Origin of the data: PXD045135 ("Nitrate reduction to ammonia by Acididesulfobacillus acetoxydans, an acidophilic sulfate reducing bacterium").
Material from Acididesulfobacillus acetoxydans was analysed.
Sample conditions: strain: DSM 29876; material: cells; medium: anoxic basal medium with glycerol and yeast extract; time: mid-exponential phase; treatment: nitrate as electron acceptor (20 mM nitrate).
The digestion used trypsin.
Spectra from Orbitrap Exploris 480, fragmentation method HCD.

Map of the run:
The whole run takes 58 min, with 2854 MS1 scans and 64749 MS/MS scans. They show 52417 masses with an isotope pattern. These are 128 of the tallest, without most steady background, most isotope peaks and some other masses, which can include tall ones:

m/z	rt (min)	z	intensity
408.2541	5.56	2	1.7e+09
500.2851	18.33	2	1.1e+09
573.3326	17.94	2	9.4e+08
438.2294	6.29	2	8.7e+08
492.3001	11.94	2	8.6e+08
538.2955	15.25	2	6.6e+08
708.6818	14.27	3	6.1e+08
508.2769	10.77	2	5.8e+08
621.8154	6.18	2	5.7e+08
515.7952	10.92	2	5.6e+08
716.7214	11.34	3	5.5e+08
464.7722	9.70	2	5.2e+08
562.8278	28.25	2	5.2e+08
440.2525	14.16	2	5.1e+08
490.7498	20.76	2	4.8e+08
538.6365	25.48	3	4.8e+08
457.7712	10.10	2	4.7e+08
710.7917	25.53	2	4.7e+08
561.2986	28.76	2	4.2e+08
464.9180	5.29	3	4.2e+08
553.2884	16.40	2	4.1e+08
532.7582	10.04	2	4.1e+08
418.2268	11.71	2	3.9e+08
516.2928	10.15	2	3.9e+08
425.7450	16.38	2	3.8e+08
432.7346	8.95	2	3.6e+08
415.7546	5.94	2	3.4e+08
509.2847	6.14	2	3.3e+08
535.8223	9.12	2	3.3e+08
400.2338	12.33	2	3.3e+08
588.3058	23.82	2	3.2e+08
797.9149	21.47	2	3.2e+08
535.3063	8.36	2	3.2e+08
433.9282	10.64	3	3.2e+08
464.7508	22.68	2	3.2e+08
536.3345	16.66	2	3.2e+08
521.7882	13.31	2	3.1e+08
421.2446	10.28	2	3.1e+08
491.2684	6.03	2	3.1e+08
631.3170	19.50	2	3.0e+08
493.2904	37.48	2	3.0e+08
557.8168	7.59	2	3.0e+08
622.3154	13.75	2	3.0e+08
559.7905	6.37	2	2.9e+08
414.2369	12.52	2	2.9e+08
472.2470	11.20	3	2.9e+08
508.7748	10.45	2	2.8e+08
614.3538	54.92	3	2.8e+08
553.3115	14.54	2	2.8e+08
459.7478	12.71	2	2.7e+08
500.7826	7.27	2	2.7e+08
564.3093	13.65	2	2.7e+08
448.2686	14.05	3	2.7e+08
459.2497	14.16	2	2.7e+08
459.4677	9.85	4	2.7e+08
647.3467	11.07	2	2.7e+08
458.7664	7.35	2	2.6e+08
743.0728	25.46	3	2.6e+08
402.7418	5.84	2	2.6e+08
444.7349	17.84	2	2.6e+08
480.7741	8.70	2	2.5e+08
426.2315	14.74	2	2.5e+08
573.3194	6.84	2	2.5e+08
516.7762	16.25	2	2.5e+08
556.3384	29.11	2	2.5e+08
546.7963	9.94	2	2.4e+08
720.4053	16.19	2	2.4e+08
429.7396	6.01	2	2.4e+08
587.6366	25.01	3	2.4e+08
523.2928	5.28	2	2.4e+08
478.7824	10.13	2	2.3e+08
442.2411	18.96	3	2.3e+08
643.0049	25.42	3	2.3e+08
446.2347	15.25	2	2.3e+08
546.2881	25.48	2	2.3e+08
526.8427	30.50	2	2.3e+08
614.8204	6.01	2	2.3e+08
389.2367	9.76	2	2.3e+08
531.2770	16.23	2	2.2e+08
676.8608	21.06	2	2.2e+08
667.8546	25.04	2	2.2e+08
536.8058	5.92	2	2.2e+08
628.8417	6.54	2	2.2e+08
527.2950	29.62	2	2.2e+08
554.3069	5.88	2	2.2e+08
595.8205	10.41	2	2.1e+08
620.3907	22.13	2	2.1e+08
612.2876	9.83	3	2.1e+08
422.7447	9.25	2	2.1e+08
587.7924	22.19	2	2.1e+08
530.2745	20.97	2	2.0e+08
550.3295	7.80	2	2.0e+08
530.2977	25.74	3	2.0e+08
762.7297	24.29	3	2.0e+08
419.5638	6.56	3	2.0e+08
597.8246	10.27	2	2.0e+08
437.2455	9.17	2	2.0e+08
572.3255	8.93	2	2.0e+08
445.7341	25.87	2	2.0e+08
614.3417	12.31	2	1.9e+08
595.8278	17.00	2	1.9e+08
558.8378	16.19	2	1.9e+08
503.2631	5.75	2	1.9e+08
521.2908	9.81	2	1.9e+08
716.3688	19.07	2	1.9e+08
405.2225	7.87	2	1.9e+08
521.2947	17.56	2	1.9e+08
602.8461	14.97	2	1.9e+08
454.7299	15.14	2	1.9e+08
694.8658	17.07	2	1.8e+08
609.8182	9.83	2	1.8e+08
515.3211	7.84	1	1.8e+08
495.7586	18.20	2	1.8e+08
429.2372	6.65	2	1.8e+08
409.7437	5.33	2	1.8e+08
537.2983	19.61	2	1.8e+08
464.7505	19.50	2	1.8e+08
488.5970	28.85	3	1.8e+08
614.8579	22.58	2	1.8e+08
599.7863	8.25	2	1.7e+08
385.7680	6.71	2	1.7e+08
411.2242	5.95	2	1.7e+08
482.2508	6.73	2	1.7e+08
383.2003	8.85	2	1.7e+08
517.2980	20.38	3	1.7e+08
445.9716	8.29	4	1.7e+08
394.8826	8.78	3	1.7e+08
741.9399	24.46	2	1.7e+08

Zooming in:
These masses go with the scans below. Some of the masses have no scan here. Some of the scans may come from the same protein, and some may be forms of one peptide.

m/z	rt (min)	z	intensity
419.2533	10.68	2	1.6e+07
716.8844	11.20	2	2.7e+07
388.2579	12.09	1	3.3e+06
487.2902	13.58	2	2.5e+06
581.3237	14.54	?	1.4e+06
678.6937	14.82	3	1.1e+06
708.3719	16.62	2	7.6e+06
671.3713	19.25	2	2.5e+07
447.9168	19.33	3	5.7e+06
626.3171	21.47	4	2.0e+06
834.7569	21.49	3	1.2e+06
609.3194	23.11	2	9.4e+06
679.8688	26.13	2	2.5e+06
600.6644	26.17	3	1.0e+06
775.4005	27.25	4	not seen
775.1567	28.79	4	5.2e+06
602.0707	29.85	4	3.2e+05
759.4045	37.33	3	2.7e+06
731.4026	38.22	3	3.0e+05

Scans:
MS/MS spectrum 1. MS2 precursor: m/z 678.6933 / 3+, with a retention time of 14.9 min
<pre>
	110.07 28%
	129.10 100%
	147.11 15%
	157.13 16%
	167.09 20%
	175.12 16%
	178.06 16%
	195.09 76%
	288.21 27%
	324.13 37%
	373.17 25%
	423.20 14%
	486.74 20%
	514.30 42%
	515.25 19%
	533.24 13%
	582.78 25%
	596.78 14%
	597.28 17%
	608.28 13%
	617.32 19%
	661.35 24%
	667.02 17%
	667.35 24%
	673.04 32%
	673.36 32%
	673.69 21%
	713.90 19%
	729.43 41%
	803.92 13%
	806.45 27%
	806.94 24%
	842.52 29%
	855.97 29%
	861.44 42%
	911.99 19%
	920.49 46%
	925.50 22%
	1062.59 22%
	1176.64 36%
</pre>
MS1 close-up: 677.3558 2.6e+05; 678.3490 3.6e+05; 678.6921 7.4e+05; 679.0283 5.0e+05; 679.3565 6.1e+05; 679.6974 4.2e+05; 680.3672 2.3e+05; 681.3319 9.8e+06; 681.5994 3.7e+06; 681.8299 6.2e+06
Peak assignments: 175.12: y_1 | 288.21: y_2 | 514.30: y_4 | 729.43: y_6 | 842.52: y_7 | 1062.59: y_9 | 1176.64: y_10 | 713.90: y_12++ | 806.45: y_14++ | 855.97: y_15++ | 920.49: y_16++ | 195.09: b_2 | 324.13: b_3 | 423.20: b_4 | 608.28: b_6 | 373.17: b_7++ | 486.74: b_9++ | 515.25: b_10++ | 596.78: b_11++ | 911.99: y_16-NH3++ | 167.09: a_2 | 110.07: Imm-H | 597.28: b_11++ isotope
Peptide: GHEVGQHLNGYISKPEIR
Confidence: 0.99

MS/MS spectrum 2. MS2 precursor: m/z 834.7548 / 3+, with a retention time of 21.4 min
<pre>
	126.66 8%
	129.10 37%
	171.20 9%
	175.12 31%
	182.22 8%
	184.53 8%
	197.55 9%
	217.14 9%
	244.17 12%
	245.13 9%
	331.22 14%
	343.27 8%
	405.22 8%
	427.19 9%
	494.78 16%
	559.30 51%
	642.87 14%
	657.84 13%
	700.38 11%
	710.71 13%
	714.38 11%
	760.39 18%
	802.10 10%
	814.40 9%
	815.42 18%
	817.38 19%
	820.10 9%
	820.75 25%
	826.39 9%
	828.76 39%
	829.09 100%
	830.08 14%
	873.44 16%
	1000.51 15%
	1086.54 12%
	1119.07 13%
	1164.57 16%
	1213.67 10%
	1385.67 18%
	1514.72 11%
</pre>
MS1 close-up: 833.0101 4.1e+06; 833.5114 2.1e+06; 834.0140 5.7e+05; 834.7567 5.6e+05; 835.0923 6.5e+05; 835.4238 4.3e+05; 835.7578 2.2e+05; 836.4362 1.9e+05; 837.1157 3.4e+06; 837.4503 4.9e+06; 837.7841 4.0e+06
Peak assignments: 175.12: y_1 | 331.22: y_2 | 494.78: y_8++ | 559.30: y_9++ | 760.39: y_12++ | 873.44: y_14++ | 245.13: b_2 | 1385.67: b_11 | 1514.72: b_12 | 1086.54: b_18++ | 1164.57: b_19++ | 217.14: a_2 | 828.76: parent-H2O+++ | 829.09: parent-NH3+++
Peptide: MLELNRPEWTDEKTGELERR
Confidence: 0.90

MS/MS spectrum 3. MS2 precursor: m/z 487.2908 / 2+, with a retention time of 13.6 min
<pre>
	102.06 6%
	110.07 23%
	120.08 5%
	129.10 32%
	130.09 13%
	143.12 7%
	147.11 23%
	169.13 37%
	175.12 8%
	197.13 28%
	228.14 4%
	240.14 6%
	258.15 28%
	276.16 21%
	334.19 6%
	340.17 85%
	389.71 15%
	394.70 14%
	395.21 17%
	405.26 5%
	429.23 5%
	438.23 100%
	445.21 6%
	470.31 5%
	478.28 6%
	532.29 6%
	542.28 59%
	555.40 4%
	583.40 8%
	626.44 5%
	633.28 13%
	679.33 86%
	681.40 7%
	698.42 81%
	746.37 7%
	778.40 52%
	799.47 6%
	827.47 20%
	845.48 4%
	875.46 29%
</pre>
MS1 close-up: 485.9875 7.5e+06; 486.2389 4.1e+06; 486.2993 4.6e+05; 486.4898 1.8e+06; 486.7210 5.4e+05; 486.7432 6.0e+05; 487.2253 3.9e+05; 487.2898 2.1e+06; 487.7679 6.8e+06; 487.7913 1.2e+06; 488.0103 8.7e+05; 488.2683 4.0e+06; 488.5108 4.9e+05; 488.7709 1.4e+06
Peak assignments: 147.11: y_1 | 276.16: y_2 | 470.31: b_4 | 583.40: b_5 | 698.42: b_6 | 827.47: b_7 | 129.10: y_1-H2O | 130.09: y_1-NH3 | 258.15: y_2-H2O | 681.40: b_6-NH3 | 555.40: a_5 | 799.47: a_7 | 478.28: parent-H2O++ | 102.06: Imm-E
Peptide: RLLSLDEK
Confidence: 0.99

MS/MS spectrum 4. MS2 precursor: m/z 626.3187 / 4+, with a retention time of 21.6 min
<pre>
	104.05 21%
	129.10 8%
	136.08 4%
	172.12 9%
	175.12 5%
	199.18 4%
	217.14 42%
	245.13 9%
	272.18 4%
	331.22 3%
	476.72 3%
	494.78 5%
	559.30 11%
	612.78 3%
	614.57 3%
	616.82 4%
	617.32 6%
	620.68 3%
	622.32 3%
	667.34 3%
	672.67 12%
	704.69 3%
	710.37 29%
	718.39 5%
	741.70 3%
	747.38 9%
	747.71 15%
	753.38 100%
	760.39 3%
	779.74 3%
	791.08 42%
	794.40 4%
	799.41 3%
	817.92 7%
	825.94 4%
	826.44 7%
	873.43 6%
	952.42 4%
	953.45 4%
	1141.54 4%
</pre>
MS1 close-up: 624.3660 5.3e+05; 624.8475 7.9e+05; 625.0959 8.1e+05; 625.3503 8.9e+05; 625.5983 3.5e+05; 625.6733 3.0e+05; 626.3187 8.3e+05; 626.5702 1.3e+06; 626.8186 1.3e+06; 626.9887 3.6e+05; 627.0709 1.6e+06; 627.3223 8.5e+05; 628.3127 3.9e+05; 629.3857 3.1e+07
Same neutral mass as scan 2, in a different charge state and at about the same time. Shared peaks include that scan's b_2, y_1, y_2, y_8++, y_9++, y_12++ and y_14++.
Peak assignments: 175.12: y_1 | 331.22: y_2 | 494.78: y_8++ | 559.30: y_9++ | 616.82: y_10++ | 667.34: y_11++ | 760.39: y_12++ | 873.43: y_14++ | 672.67: y_16+++ | 710.37: y_17+++ | 753.38: y_18+++ | 791.08: y_19+++ | 245.13: b_2 | 217.14: a_2 | 104.05: Imm-M
Peptide: MLELNRPEWTDEKTGELERR
Confidence: 0.99

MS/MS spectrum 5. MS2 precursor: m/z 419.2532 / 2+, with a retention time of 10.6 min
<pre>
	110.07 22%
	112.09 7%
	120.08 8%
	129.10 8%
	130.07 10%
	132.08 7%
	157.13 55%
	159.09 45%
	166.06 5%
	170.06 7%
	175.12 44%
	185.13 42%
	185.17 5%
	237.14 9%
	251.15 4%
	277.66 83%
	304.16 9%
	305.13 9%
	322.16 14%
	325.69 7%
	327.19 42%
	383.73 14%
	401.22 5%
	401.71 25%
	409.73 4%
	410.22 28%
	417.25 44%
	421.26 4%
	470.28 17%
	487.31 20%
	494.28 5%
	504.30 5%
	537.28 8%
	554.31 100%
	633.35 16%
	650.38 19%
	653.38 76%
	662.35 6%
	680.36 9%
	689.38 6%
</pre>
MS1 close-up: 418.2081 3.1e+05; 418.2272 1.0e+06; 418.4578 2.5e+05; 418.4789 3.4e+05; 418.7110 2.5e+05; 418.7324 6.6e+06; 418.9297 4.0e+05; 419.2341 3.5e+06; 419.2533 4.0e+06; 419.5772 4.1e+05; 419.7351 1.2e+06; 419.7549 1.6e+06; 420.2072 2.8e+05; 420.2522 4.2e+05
Peak assignments: 175.12: y_1 | 304.16: y_2 | 417.25: y_3 | 554.31: y_4 | 277.66: y_4++ | 653.38: y_5 | 327.19: y_5++ | 383.73: y_6++ | 185.13: b_2 | 421.26: b_4 | 537.28: y_4-NH3 | 157.13: a_2 | 237.14: internal VH | 251.15: internal HL | 110.07: Imm-H | 112.09: Imm-R-NH3
Peptide: ALVHLER
Confidence: 0.99

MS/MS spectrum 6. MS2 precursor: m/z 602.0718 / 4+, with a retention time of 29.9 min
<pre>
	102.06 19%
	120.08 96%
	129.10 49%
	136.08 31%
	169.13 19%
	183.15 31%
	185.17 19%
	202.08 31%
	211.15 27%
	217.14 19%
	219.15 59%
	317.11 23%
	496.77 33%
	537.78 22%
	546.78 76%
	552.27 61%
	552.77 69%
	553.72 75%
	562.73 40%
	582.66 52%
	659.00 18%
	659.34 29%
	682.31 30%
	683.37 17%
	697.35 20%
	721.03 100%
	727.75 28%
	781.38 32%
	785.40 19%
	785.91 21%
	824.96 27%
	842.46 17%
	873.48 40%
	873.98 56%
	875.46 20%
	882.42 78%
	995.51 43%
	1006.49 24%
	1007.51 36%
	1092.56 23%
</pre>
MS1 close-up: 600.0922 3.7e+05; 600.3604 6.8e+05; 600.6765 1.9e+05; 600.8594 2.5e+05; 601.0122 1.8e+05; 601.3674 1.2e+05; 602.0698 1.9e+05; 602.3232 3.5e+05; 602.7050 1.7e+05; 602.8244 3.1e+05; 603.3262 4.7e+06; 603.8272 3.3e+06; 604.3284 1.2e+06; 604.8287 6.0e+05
Peak assignments: 683.37: y_12++ | 824.96: y_15++ | 873.48: y_16++ | 582.66: y_16+++ | 202.08: b_2 | 317.11: b_3 | 873.98: y_16++ isotope
Peptide: SNDVIMPGLINTHTHAAMTLLR
Confidence: 0.60

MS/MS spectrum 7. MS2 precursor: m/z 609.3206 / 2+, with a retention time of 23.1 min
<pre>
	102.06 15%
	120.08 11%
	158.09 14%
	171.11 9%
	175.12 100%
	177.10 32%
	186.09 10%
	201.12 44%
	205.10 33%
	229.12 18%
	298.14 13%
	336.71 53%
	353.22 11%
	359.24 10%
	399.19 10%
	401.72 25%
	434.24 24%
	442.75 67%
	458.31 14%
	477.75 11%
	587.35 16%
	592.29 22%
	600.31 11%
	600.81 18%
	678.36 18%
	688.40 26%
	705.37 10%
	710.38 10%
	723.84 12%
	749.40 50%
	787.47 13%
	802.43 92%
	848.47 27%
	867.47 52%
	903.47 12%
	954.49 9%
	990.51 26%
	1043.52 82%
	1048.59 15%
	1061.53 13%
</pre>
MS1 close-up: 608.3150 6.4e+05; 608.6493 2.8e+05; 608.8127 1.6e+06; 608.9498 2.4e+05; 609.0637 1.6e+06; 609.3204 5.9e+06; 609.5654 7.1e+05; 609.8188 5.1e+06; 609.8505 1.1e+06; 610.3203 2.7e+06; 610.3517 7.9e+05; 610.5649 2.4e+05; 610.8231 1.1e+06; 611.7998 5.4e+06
Peak assignments: 175.12: y_1 | 336.71: y_5++ | 442.75: y_7++ | 205.10: b_2 | 1043.52: b_9 | 158.09: y_1-NH3 | 867.47: y_7-NH3 | 434.24: y_7-NH3++ | 177.10: a_2 | 600.31: parent-H2O++ | 600.81: parent-NH3++ | 201.12: internal LD-CO | 229.12: internal LD | 710.38: internal PDRLLD | 102.06: Imm-E | 120.08: Imm-F
Peptide: GFEPDRLLDR
Confidence: 0.90
Another precursor seems to contribute: NAEIDKRQDFNDAQVTEVLAR (4+, m/z 608.81): 186.09: b_2 | 359.24: y_3 | 458.31: y_4 | 587.35: y_5 | 688.40: y_6 | 787.47: y_7

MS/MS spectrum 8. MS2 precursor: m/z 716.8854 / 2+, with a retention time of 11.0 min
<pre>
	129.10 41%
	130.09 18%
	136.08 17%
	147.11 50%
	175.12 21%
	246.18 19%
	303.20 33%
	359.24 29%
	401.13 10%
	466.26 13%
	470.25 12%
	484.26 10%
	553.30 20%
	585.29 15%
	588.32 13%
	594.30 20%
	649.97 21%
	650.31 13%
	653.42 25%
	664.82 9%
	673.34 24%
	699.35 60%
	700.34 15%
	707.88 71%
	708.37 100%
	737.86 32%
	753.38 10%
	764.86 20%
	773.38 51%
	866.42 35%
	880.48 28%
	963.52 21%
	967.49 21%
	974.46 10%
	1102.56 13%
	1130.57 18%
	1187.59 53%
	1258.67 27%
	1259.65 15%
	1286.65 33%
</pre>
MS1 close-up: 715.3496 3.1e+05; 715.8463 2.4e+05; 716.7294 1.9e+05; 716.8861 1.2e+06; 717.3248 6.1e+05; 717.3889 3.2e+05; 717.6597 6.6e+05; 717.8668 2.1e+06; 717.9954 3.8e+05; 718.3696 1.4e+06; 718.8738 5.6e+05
Peak assignments: 147.11: y_1 | 246.18: y_2 | 303.20: y_3 | 466.26: y_4 | 553.30: y_5 | 753.38: y_7 | 963.52: y_9 | 470.25: b_4 | 880.48: b_8 | 967.49: b_9 | 484.26: b_9++ | 1130.57: b_10 | 1187.59: b_11 | 594.30: b_11++ | 1286.65: b_12 | 129.10: y_1-H2O | 130.09: y_1-NH3 | 585.29: b_11-H2O++ | 1102.56: a_10 | 707.88: parent-H2O++ | 708.37: parent-NH3++ | 136.08: Imm-Y
Peptide: QANRPLAESYGVK
Confidence: 0.99

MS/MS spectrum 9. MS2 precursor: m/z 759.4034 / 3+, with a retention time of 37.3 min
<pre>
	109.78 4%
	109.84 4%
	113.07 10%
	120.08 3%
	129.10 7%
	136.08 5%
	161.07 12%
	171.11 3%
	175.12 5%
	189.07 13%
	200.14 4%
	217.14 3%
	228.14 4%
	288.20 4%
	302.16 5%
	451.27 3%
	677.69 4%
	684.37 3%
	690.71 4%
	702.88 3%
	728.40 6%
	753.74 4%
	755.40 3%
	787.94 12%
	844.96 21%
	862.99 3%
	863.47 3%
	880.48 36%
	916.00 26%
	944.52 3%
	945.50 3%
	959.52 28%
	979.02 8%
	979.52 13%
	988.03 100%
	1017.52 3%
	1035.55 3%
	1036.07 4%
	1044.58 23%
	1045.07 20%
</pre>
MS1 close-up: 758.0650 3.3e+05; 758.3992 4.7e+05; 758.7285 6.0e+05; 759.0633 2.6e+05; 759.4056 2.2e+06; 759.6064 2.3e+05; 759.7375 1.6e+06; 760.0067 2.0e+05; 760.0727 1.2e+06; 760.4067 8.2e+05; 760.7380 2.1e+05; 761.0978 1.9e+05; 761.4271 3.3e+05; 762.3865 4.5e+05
Peak assignments: 175.12: y_1 | 451.27: y_3 | 702.88: y_11++ | 787.94: y_13++ | 844.96: y_14++ | 880.48: y_15++ | 916.00: y_16++ | 959.52: y_17++ | 988.03: y_18++ | 1044.58: y_19++ | 189.07: b_2 | 302.16: b_3 | 979.02: y_18-H2O++ | 979.52: y_18-NH3++ | 1036.07: y_19-NH3++ | 161.07: a_2 | 753.74: parent-NH3+++ | 171.11: internal IG | 200.14: internal NI-CO | 228.14: internal NI | 136.08: Imm-Y
Peptide: GMIGSAANGLQALRENIELYR
Confidence: 0.99

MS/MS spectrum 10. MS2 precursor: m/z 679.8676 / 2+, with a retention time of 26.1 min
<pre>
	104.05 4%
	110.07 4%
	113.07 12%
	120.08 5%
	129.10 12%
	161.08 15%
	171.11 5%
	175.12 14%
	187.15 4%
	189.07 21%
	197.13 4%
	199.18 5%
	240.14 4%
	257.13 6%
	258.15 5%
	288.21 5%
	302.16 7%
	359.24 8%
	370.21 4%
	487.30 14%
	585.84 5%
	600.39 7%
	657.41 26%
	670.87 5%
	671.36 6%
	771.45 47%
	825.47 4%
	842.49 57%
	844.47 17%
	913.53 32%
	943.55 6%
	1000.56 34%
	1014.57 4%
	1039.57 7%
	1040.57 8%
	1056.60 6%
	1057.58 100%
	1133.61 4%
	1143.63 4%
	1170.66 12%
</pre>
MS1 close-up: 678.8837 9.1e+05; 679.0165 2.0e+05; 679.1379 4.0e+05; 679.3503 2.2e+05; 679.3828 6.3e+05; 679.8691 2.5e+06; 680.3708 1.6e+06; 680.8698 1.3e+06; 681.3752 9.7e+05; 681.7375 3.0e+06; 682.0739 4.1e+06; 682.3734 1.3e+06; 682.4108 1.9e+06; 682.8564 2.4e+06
Relative to scan 9, this peptide measures about 917.47 Da lighter. Recurring here: that scan's b_2, b_3 and y_1. Shifted by that mass, divided by the ion's charge: scan 9's y_19++ to 585.84 (y_12++ here).
Peak assignments: 175.12: y_1 | 288.21: y_2 | 359.24: y_3 | 487.30: y_4 | 600.39: y_5 | 657.41: y_6 | 771.45: y_7 | 842.49: y_8 | 913.53: y_9 | 1000.56: y_10 | 1057.58: y_11 | 1170.66: y_12 | 585.84: y_12++ | 189.07: b_2 | 302.16: b_3 | 825.47: y_8-NH3 | 1039.57: y_11-H2O | 161.08: a_2 | 670.87: parent-H2O++ | 171.11: internal IG | 240.14: internal IGS-H2O | 258.15: internal IGS | 370.21: internal GLQA | 104.05: Imm-M | 1040.57: y_11-H2O isotope
Peptide: GMIGSAANGLQALR
Confidence: 0.99

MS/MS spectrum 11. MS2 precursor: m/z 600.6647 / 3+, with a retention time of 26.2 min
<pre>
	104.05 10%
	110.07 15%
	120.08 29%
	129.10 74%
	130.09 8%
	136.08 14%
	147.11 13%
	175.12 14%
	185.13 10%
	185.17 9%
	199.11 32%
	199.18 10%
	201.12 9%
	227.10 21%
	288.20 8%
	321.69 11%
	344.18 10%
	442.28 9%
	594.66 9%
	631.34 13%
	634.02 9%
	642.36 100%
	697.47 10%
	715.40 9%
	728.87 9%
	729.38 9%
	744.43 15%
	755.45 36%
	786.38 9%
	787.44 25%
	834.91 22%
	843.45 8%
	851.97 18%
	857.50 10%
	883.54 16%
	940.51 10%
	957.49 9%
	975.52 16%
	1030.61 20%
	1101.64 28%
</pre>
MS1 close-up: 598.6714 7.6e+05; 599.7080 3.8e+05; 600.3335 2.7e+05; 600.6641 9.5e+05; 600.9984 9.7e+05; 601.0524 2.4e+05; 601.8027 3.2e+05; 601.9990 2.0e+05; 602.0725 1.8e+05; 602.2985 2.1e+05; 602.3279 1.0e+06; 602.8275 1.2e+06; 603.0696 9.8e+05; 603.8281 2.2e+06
Peak assignments: 175.12: y_1 | 288.20: y_2 | 642.36: y_5 | 321.69: y_5++ | 755.45: y_6 | 883.54: y_7 | 442.28: y_7++ | 1030.61: y_8 | 1101.64: y_9 | 787.44: y_14++ | 851.97: y_15++ | 227.10: b_2 | 843.45: y_15-NH3++ | 199.11: a_2 | 594.66: parent-H2O+++ | 201.12: internal TV | 120.08: Imm-F
Peptide: PESANTVAFKLPQELR
Confidence: 0.99

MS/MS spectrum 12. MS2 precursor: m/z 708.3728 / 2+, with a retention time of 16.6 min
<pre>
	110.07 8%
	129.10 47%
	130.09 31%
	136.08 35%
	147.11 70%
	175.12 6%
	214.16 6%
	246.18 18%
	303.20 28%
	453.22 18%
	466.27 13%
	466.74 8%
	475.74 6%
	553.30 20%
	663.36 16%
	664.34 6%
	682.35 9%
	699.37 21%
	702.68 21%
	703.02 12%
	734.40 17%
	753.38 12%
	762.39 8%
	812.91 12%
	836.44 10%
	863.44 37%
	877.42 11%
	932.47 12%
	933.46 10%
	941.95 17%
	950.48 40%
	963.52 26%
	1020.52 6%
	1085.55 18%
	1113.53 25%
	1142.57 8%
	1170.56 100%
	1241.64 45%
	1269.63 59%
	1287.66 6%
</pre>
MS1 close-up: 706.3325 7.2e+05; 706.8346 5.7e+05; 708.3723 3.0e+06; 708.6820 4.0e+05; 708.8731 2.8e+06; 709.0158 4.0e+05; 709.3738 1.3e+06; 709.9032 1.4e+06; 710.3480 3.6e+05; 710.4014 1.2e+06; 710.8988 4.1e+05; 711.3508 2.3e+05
Against scan 8, the neutral mass is about 17.03 Da lighter. The peaks in common include scan 8's y_1, y_2, y_3, y_4, y_5, y_7 and y_9. Shifted by that mass, divided by the ion's charge: that scan's b_4 to 453.22, b_8 to 863.44, b_9 to 950.48, b_9++ to 475.74, b_10 to 1113.53.
Peak assignments: 147.11: y_1 | 246.18: y_2 | 303.20: y_3 | 466.27: y_4 | 553.30: y_5 | 682.35: y_6 | 753.38: y_7 | 963.52: y_9 | 453.22: b_4 | 663.36: b_6 | 734.40: b_7 | 863.44: b_8 | 950.48: b_9 | 475.74: b_9++ | 1113.53: b_10 | 1170.56: b_11 | 1269.63: b_12 | 129.10: y_1-H2O | 130.09: y_1-NH3 | 932.47: b_9-H2O | 933.46: b_9-NH3 | 466.74: b_9-H2O++ | 1085.55: a_10 | 1142.57: a_11 | 1241.64: a_12 | 699.37: parent-H2O++ | 136.08: Imm-Y
Peptide: (pyro)-QANRPLAESYGVK
Confidence: 0.99

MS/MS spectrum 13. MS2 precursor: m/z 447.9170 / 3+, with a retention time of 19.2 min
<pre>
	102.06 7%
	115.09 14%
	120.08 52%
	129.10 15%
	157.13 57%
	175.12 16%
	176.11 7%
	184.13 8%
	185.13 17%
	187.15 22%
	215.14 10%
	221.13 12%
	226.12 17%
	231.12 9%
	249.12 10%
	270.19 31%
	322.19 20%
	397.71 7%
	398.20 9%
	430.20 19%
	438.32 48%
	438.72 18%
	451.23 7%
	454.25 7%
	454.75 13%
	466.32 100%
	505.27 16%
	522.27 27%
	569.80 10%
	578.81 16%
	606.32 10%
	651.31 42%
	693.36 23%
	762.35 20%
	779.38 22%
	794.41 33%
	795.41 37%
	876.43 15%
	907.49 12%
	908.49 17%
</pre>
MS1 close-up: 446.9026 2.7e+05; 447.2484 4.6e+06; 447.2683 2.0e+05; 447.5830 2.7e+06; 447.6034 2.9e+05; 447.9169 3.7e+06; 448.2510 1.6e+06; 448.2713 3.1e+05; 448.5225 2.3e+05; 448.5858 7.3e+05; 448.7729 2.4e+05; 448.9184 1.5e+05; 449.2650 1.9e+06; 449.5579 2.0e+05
Peak assignments: 175.12: y_1 | 322.19: y_2 | 451.23: y_3 | 226.12: y_3++ | 522.27: y_4 | 651.31: y_5 | 779.38: y_6 | 876.43: y_7 | 438.72: y_7++ | 270.19: b_2 | 184.13: b_3++ | 466.32: b_4 | 762.35: y_6-NH3 | 430.20: y_7-NH3++ | 438.32: a_4 | 102.06: Imm-E | 120.08: Imm-F
Peptide: RLPVPQEAEFR
Confidence: 0.99
Another precursor seems to contribute: ALFTLTSSESKR (3+, m/z 447.25): 185.13: b_2 | 606.32: y_5 | 693.36: y_6 | 794.41: y_7 | 907.49: y_8

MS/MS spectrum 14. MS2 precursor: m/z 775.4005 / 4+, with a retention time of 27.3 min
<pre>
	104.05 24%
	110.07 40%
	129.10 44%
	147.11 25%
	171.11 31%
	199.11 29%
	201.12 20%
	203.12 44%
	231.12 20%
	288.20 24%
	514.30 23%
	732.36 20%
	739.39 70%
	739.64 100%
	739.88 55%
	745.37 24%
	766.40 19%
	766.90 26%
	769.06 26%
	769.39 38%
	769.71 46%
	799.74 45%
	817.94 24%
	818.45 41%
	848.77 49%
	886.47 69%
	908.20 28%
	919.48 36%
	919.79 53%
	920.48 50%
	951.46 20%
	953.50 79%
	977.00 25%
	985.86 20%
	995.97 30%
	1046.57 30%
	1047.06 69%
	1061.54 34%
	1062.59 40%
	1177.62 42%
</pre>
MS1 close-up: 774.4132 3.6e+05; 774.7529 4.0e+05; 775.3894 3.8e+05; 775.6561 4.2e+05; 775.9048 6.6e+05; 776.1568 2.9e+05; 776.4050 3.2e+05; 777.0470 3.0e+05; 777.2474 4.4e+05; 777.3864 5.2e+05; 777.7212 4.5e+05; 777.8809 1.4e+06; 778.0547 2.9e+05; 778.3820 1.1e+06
Against scan 1, the neutral mass is about 1064.51 Da heavier. The peaks in common include that scan's y_2, y_4 and y_9.
Peak assignments: 288.20: y_2 | 514.30: y_4 | 1062.59: y_9 | 1177.62: y_10 | 1061.54: y_19++ | 799.74: y_21+++ | 848.77: y_22+++ | 886.47: y_23+++ | 919.48: y_24+++ | 739.39: y_26++++ | 110.07: Imm-H | 739.64: y_26++++ isotope
Peptide: GSPTVLFFQSGHEVGQHLN(deam)GYISKPEIR
Confidence: 0.85

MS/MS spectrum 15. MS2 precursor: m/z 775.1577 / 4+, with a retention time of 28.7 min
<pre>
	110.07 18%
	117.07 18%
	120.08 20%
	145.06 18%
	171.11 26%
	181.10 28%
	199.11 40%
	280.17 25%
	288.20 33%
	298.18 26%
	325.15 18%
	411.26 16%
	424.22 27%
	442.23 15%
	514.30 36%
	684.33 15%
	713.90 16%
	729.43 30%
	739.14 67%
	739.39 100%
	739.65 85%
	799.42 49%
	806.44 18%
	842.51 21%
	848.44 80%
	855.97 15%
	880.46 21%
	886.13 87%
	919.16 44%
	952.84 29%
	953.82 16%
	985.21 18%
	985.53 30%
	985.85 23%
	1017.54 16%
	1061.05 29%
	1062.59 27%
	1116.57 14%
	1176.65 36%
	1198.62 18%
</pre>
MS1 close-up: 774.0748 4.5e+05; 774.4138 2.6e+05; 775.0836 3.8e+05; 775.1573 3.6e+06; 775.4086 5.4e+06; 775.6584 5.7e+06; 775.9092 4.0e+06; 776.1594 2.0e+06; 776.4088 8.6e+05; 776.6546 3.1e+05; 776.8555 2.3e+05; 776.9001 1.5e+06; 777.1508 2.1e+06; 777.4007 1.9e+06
Against scan 14, this peptide measures about 0.97 Da lighter. Recurring here: that scan's y_2 and y_4. Shifted by that mass, divided by the ion's charge: that scan's y_10 to 1176.65, y_19++ to 1061.05, y_21+++ to 799.42, y_22+++ to 848.44, y_23+++ to 886.13.
Peak assignments: 288.20: y_2 | 514.30: y_4 | 729.43: y_6 | 842.51: y_7 | 1176.65: y_10 | 713.90: y_12++ | 806.44: y_14++ | 855.97: y_15++ | 1017.54: y_18++ | 1061.05: y_19++ | 1198.62: y_21++ | 799.42: y_21+++ | 848.44: y_22+++ | 886.13: y_23+++ | 919.16: y_24+++ | 952.84: y_25+++ | 739.14: y_26++++ | 145.06: b_2 | 442.23: b_5 | 1116.57: y_20-NH3++ | 325.15: b_4-H2O | 424.22: b_5-H2O | 117.07: a_2 | 171.11: internal PT-CO | 181.10: internal PT-H2O | 199.11: internal PT | 280.17: internal PTV-H2O | 298.18: internal PTV | 411.26: internal PTVL | 110.07: Imm-H | 120.08: Imm-F | 739.39: y_26++++ isotope | 739.65: y_26++++ 2nd isotope
Peptide: GSPTVLFFQSGHEVGQHLNGYISKPEIR
Confidence: 0.99

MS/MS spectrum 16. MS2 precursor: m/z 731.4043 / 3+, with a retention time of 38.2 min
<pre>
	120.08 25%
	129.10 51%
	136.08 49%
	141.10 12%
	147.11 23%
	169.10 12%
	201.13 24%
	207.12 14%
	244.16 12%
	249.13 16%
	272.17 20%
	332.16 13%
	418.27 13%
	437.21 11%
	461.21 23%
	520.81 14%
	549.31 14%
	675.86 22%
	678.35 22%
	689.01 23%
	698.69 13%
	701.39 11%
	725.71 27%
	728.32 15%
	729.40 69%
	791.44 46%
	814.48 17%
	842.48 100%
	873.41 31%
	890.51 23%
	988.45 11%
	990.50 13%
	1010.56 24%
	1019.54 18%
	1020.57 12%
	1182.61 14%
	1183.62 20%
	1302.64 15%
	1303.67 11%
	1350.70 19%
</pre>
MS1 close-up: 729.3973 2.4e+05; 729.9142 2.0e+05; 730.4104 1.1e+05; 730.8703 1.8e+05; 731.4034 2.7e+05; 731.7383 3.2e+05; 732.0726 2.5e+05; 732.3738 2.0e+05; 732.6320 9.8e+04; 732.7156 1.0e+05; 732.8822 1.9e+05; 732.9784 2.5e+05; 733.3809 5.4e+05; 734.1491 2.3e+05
Peak assignments: 147.11: y_1 | 418.27: y_4 | 549.31: y_5 | 678.35: y_6 | 791.44: y_7 | 890.51: y_8 | 1019.54: y_9 | 1182.61: y_10 | 1350.70: y_12 | 675.86: y_12++ | 729.40: b_7 | 842.48: b_8 | 1010.56: b_10 | 129.10: y_1-H2O | 201.13: y_4-NH3++ | 814.48: a_8 | 725.71: parent-NH3+++ | 141.10: internal PA-CO | 169.10: internal PA | 332.16: internal PAY | 461.21: internal PAYE | 136.08: Imm-Y
Peptide: LRVDSSALPAYEVLEMATVK
Confidence: 0.90

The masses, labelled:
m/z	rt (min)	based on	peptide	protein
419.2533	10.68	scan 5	ALVHLER	HEAT repeat protein (A0A8S0Y3U3)
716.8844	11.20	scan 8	QANRPLAESYGVK	Thioredoxin reductase (A0A8S0Y3M4)
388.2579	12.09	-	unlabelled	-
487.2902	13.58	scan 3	RLLSLDEK	mtaD
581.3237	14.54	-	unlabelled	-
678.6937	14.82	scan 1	GHEVGQHLNGYISKPEIR	Thioredoxin reductase (A0A8S0Y3M4)
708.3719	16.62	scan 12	(pyro)-QANRPLAESYGVK	Thioredoxin reductase (A0A8S0Y3M4)
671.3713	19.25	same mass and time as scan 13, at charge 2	RLPVPQEAEFR	Thioredoxin reductase (A0A8S0Y3M4)
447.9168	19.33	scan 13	RLPVPQEAEFR	Thioredoxin reductase (A0A8S0Y3M4)
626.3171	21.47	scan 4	MLELNRPEWTDEKTGELERR	HEAT repeat protein (A0A8S0Y3U3)
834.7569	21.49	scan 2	MLELNRPEWTDEKTGELERR	HEAT repeat protein (A0A8S0Y3U3)
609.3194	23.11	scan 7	GFEPDRLLDR	mtaD
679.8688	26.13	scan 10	GMIGSAANGLQALR	mtaD
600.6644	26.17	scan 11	PESANTVAFKLPQELR	Uncharacterized protein (A0A8S0W814)
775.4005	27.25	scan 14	GSPTVLFFQSGHEVGQHLN(deam)GYISKPEIR	Thioredoxin reductase (A0A8S0Y3M4)
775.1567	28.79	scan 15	GSPTVLFFQSGHEVGQHLNGYISKPEIR	Thioredoxin reductase (A0A8S0Y3M4)
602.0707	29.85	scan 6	SNDVIMPGLINTHTHAAMTLLR (uncertain)	mtaD, if the peptide is right
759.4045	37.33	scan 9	GMIGSAANGLQALRENIELYR	mtaD
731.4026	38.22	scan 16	LRVDSSALPAYEVLEMATVK	mtaD

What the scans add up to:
- Scans 1, 8, 12, 13, 14 and 15: 4 peptides of Thioredoxin reductase (DEACI_2033, A0A8S0Y3M4). These scans cover residues 59-99 and 233-243 of its 427 residues.
- Scans 2, 4 and 5: 2 peptides of HEAT repeat protein (DEACI_2826, A0A8S0Y3U3). These scans cover residues 1-20 and 429-435 of its 460 residues.
- Scans 3, 7, 9, 10 and 16: 5 peptides of 5-methylthioadenosine/S-adenosylhomocysteine deaminase (mtaD, A0A8S0W4Z5). These scans cover residues 44-53, 148-168, 323-342 and 407-414 of its 432 residues. Scan 6 may belong here too.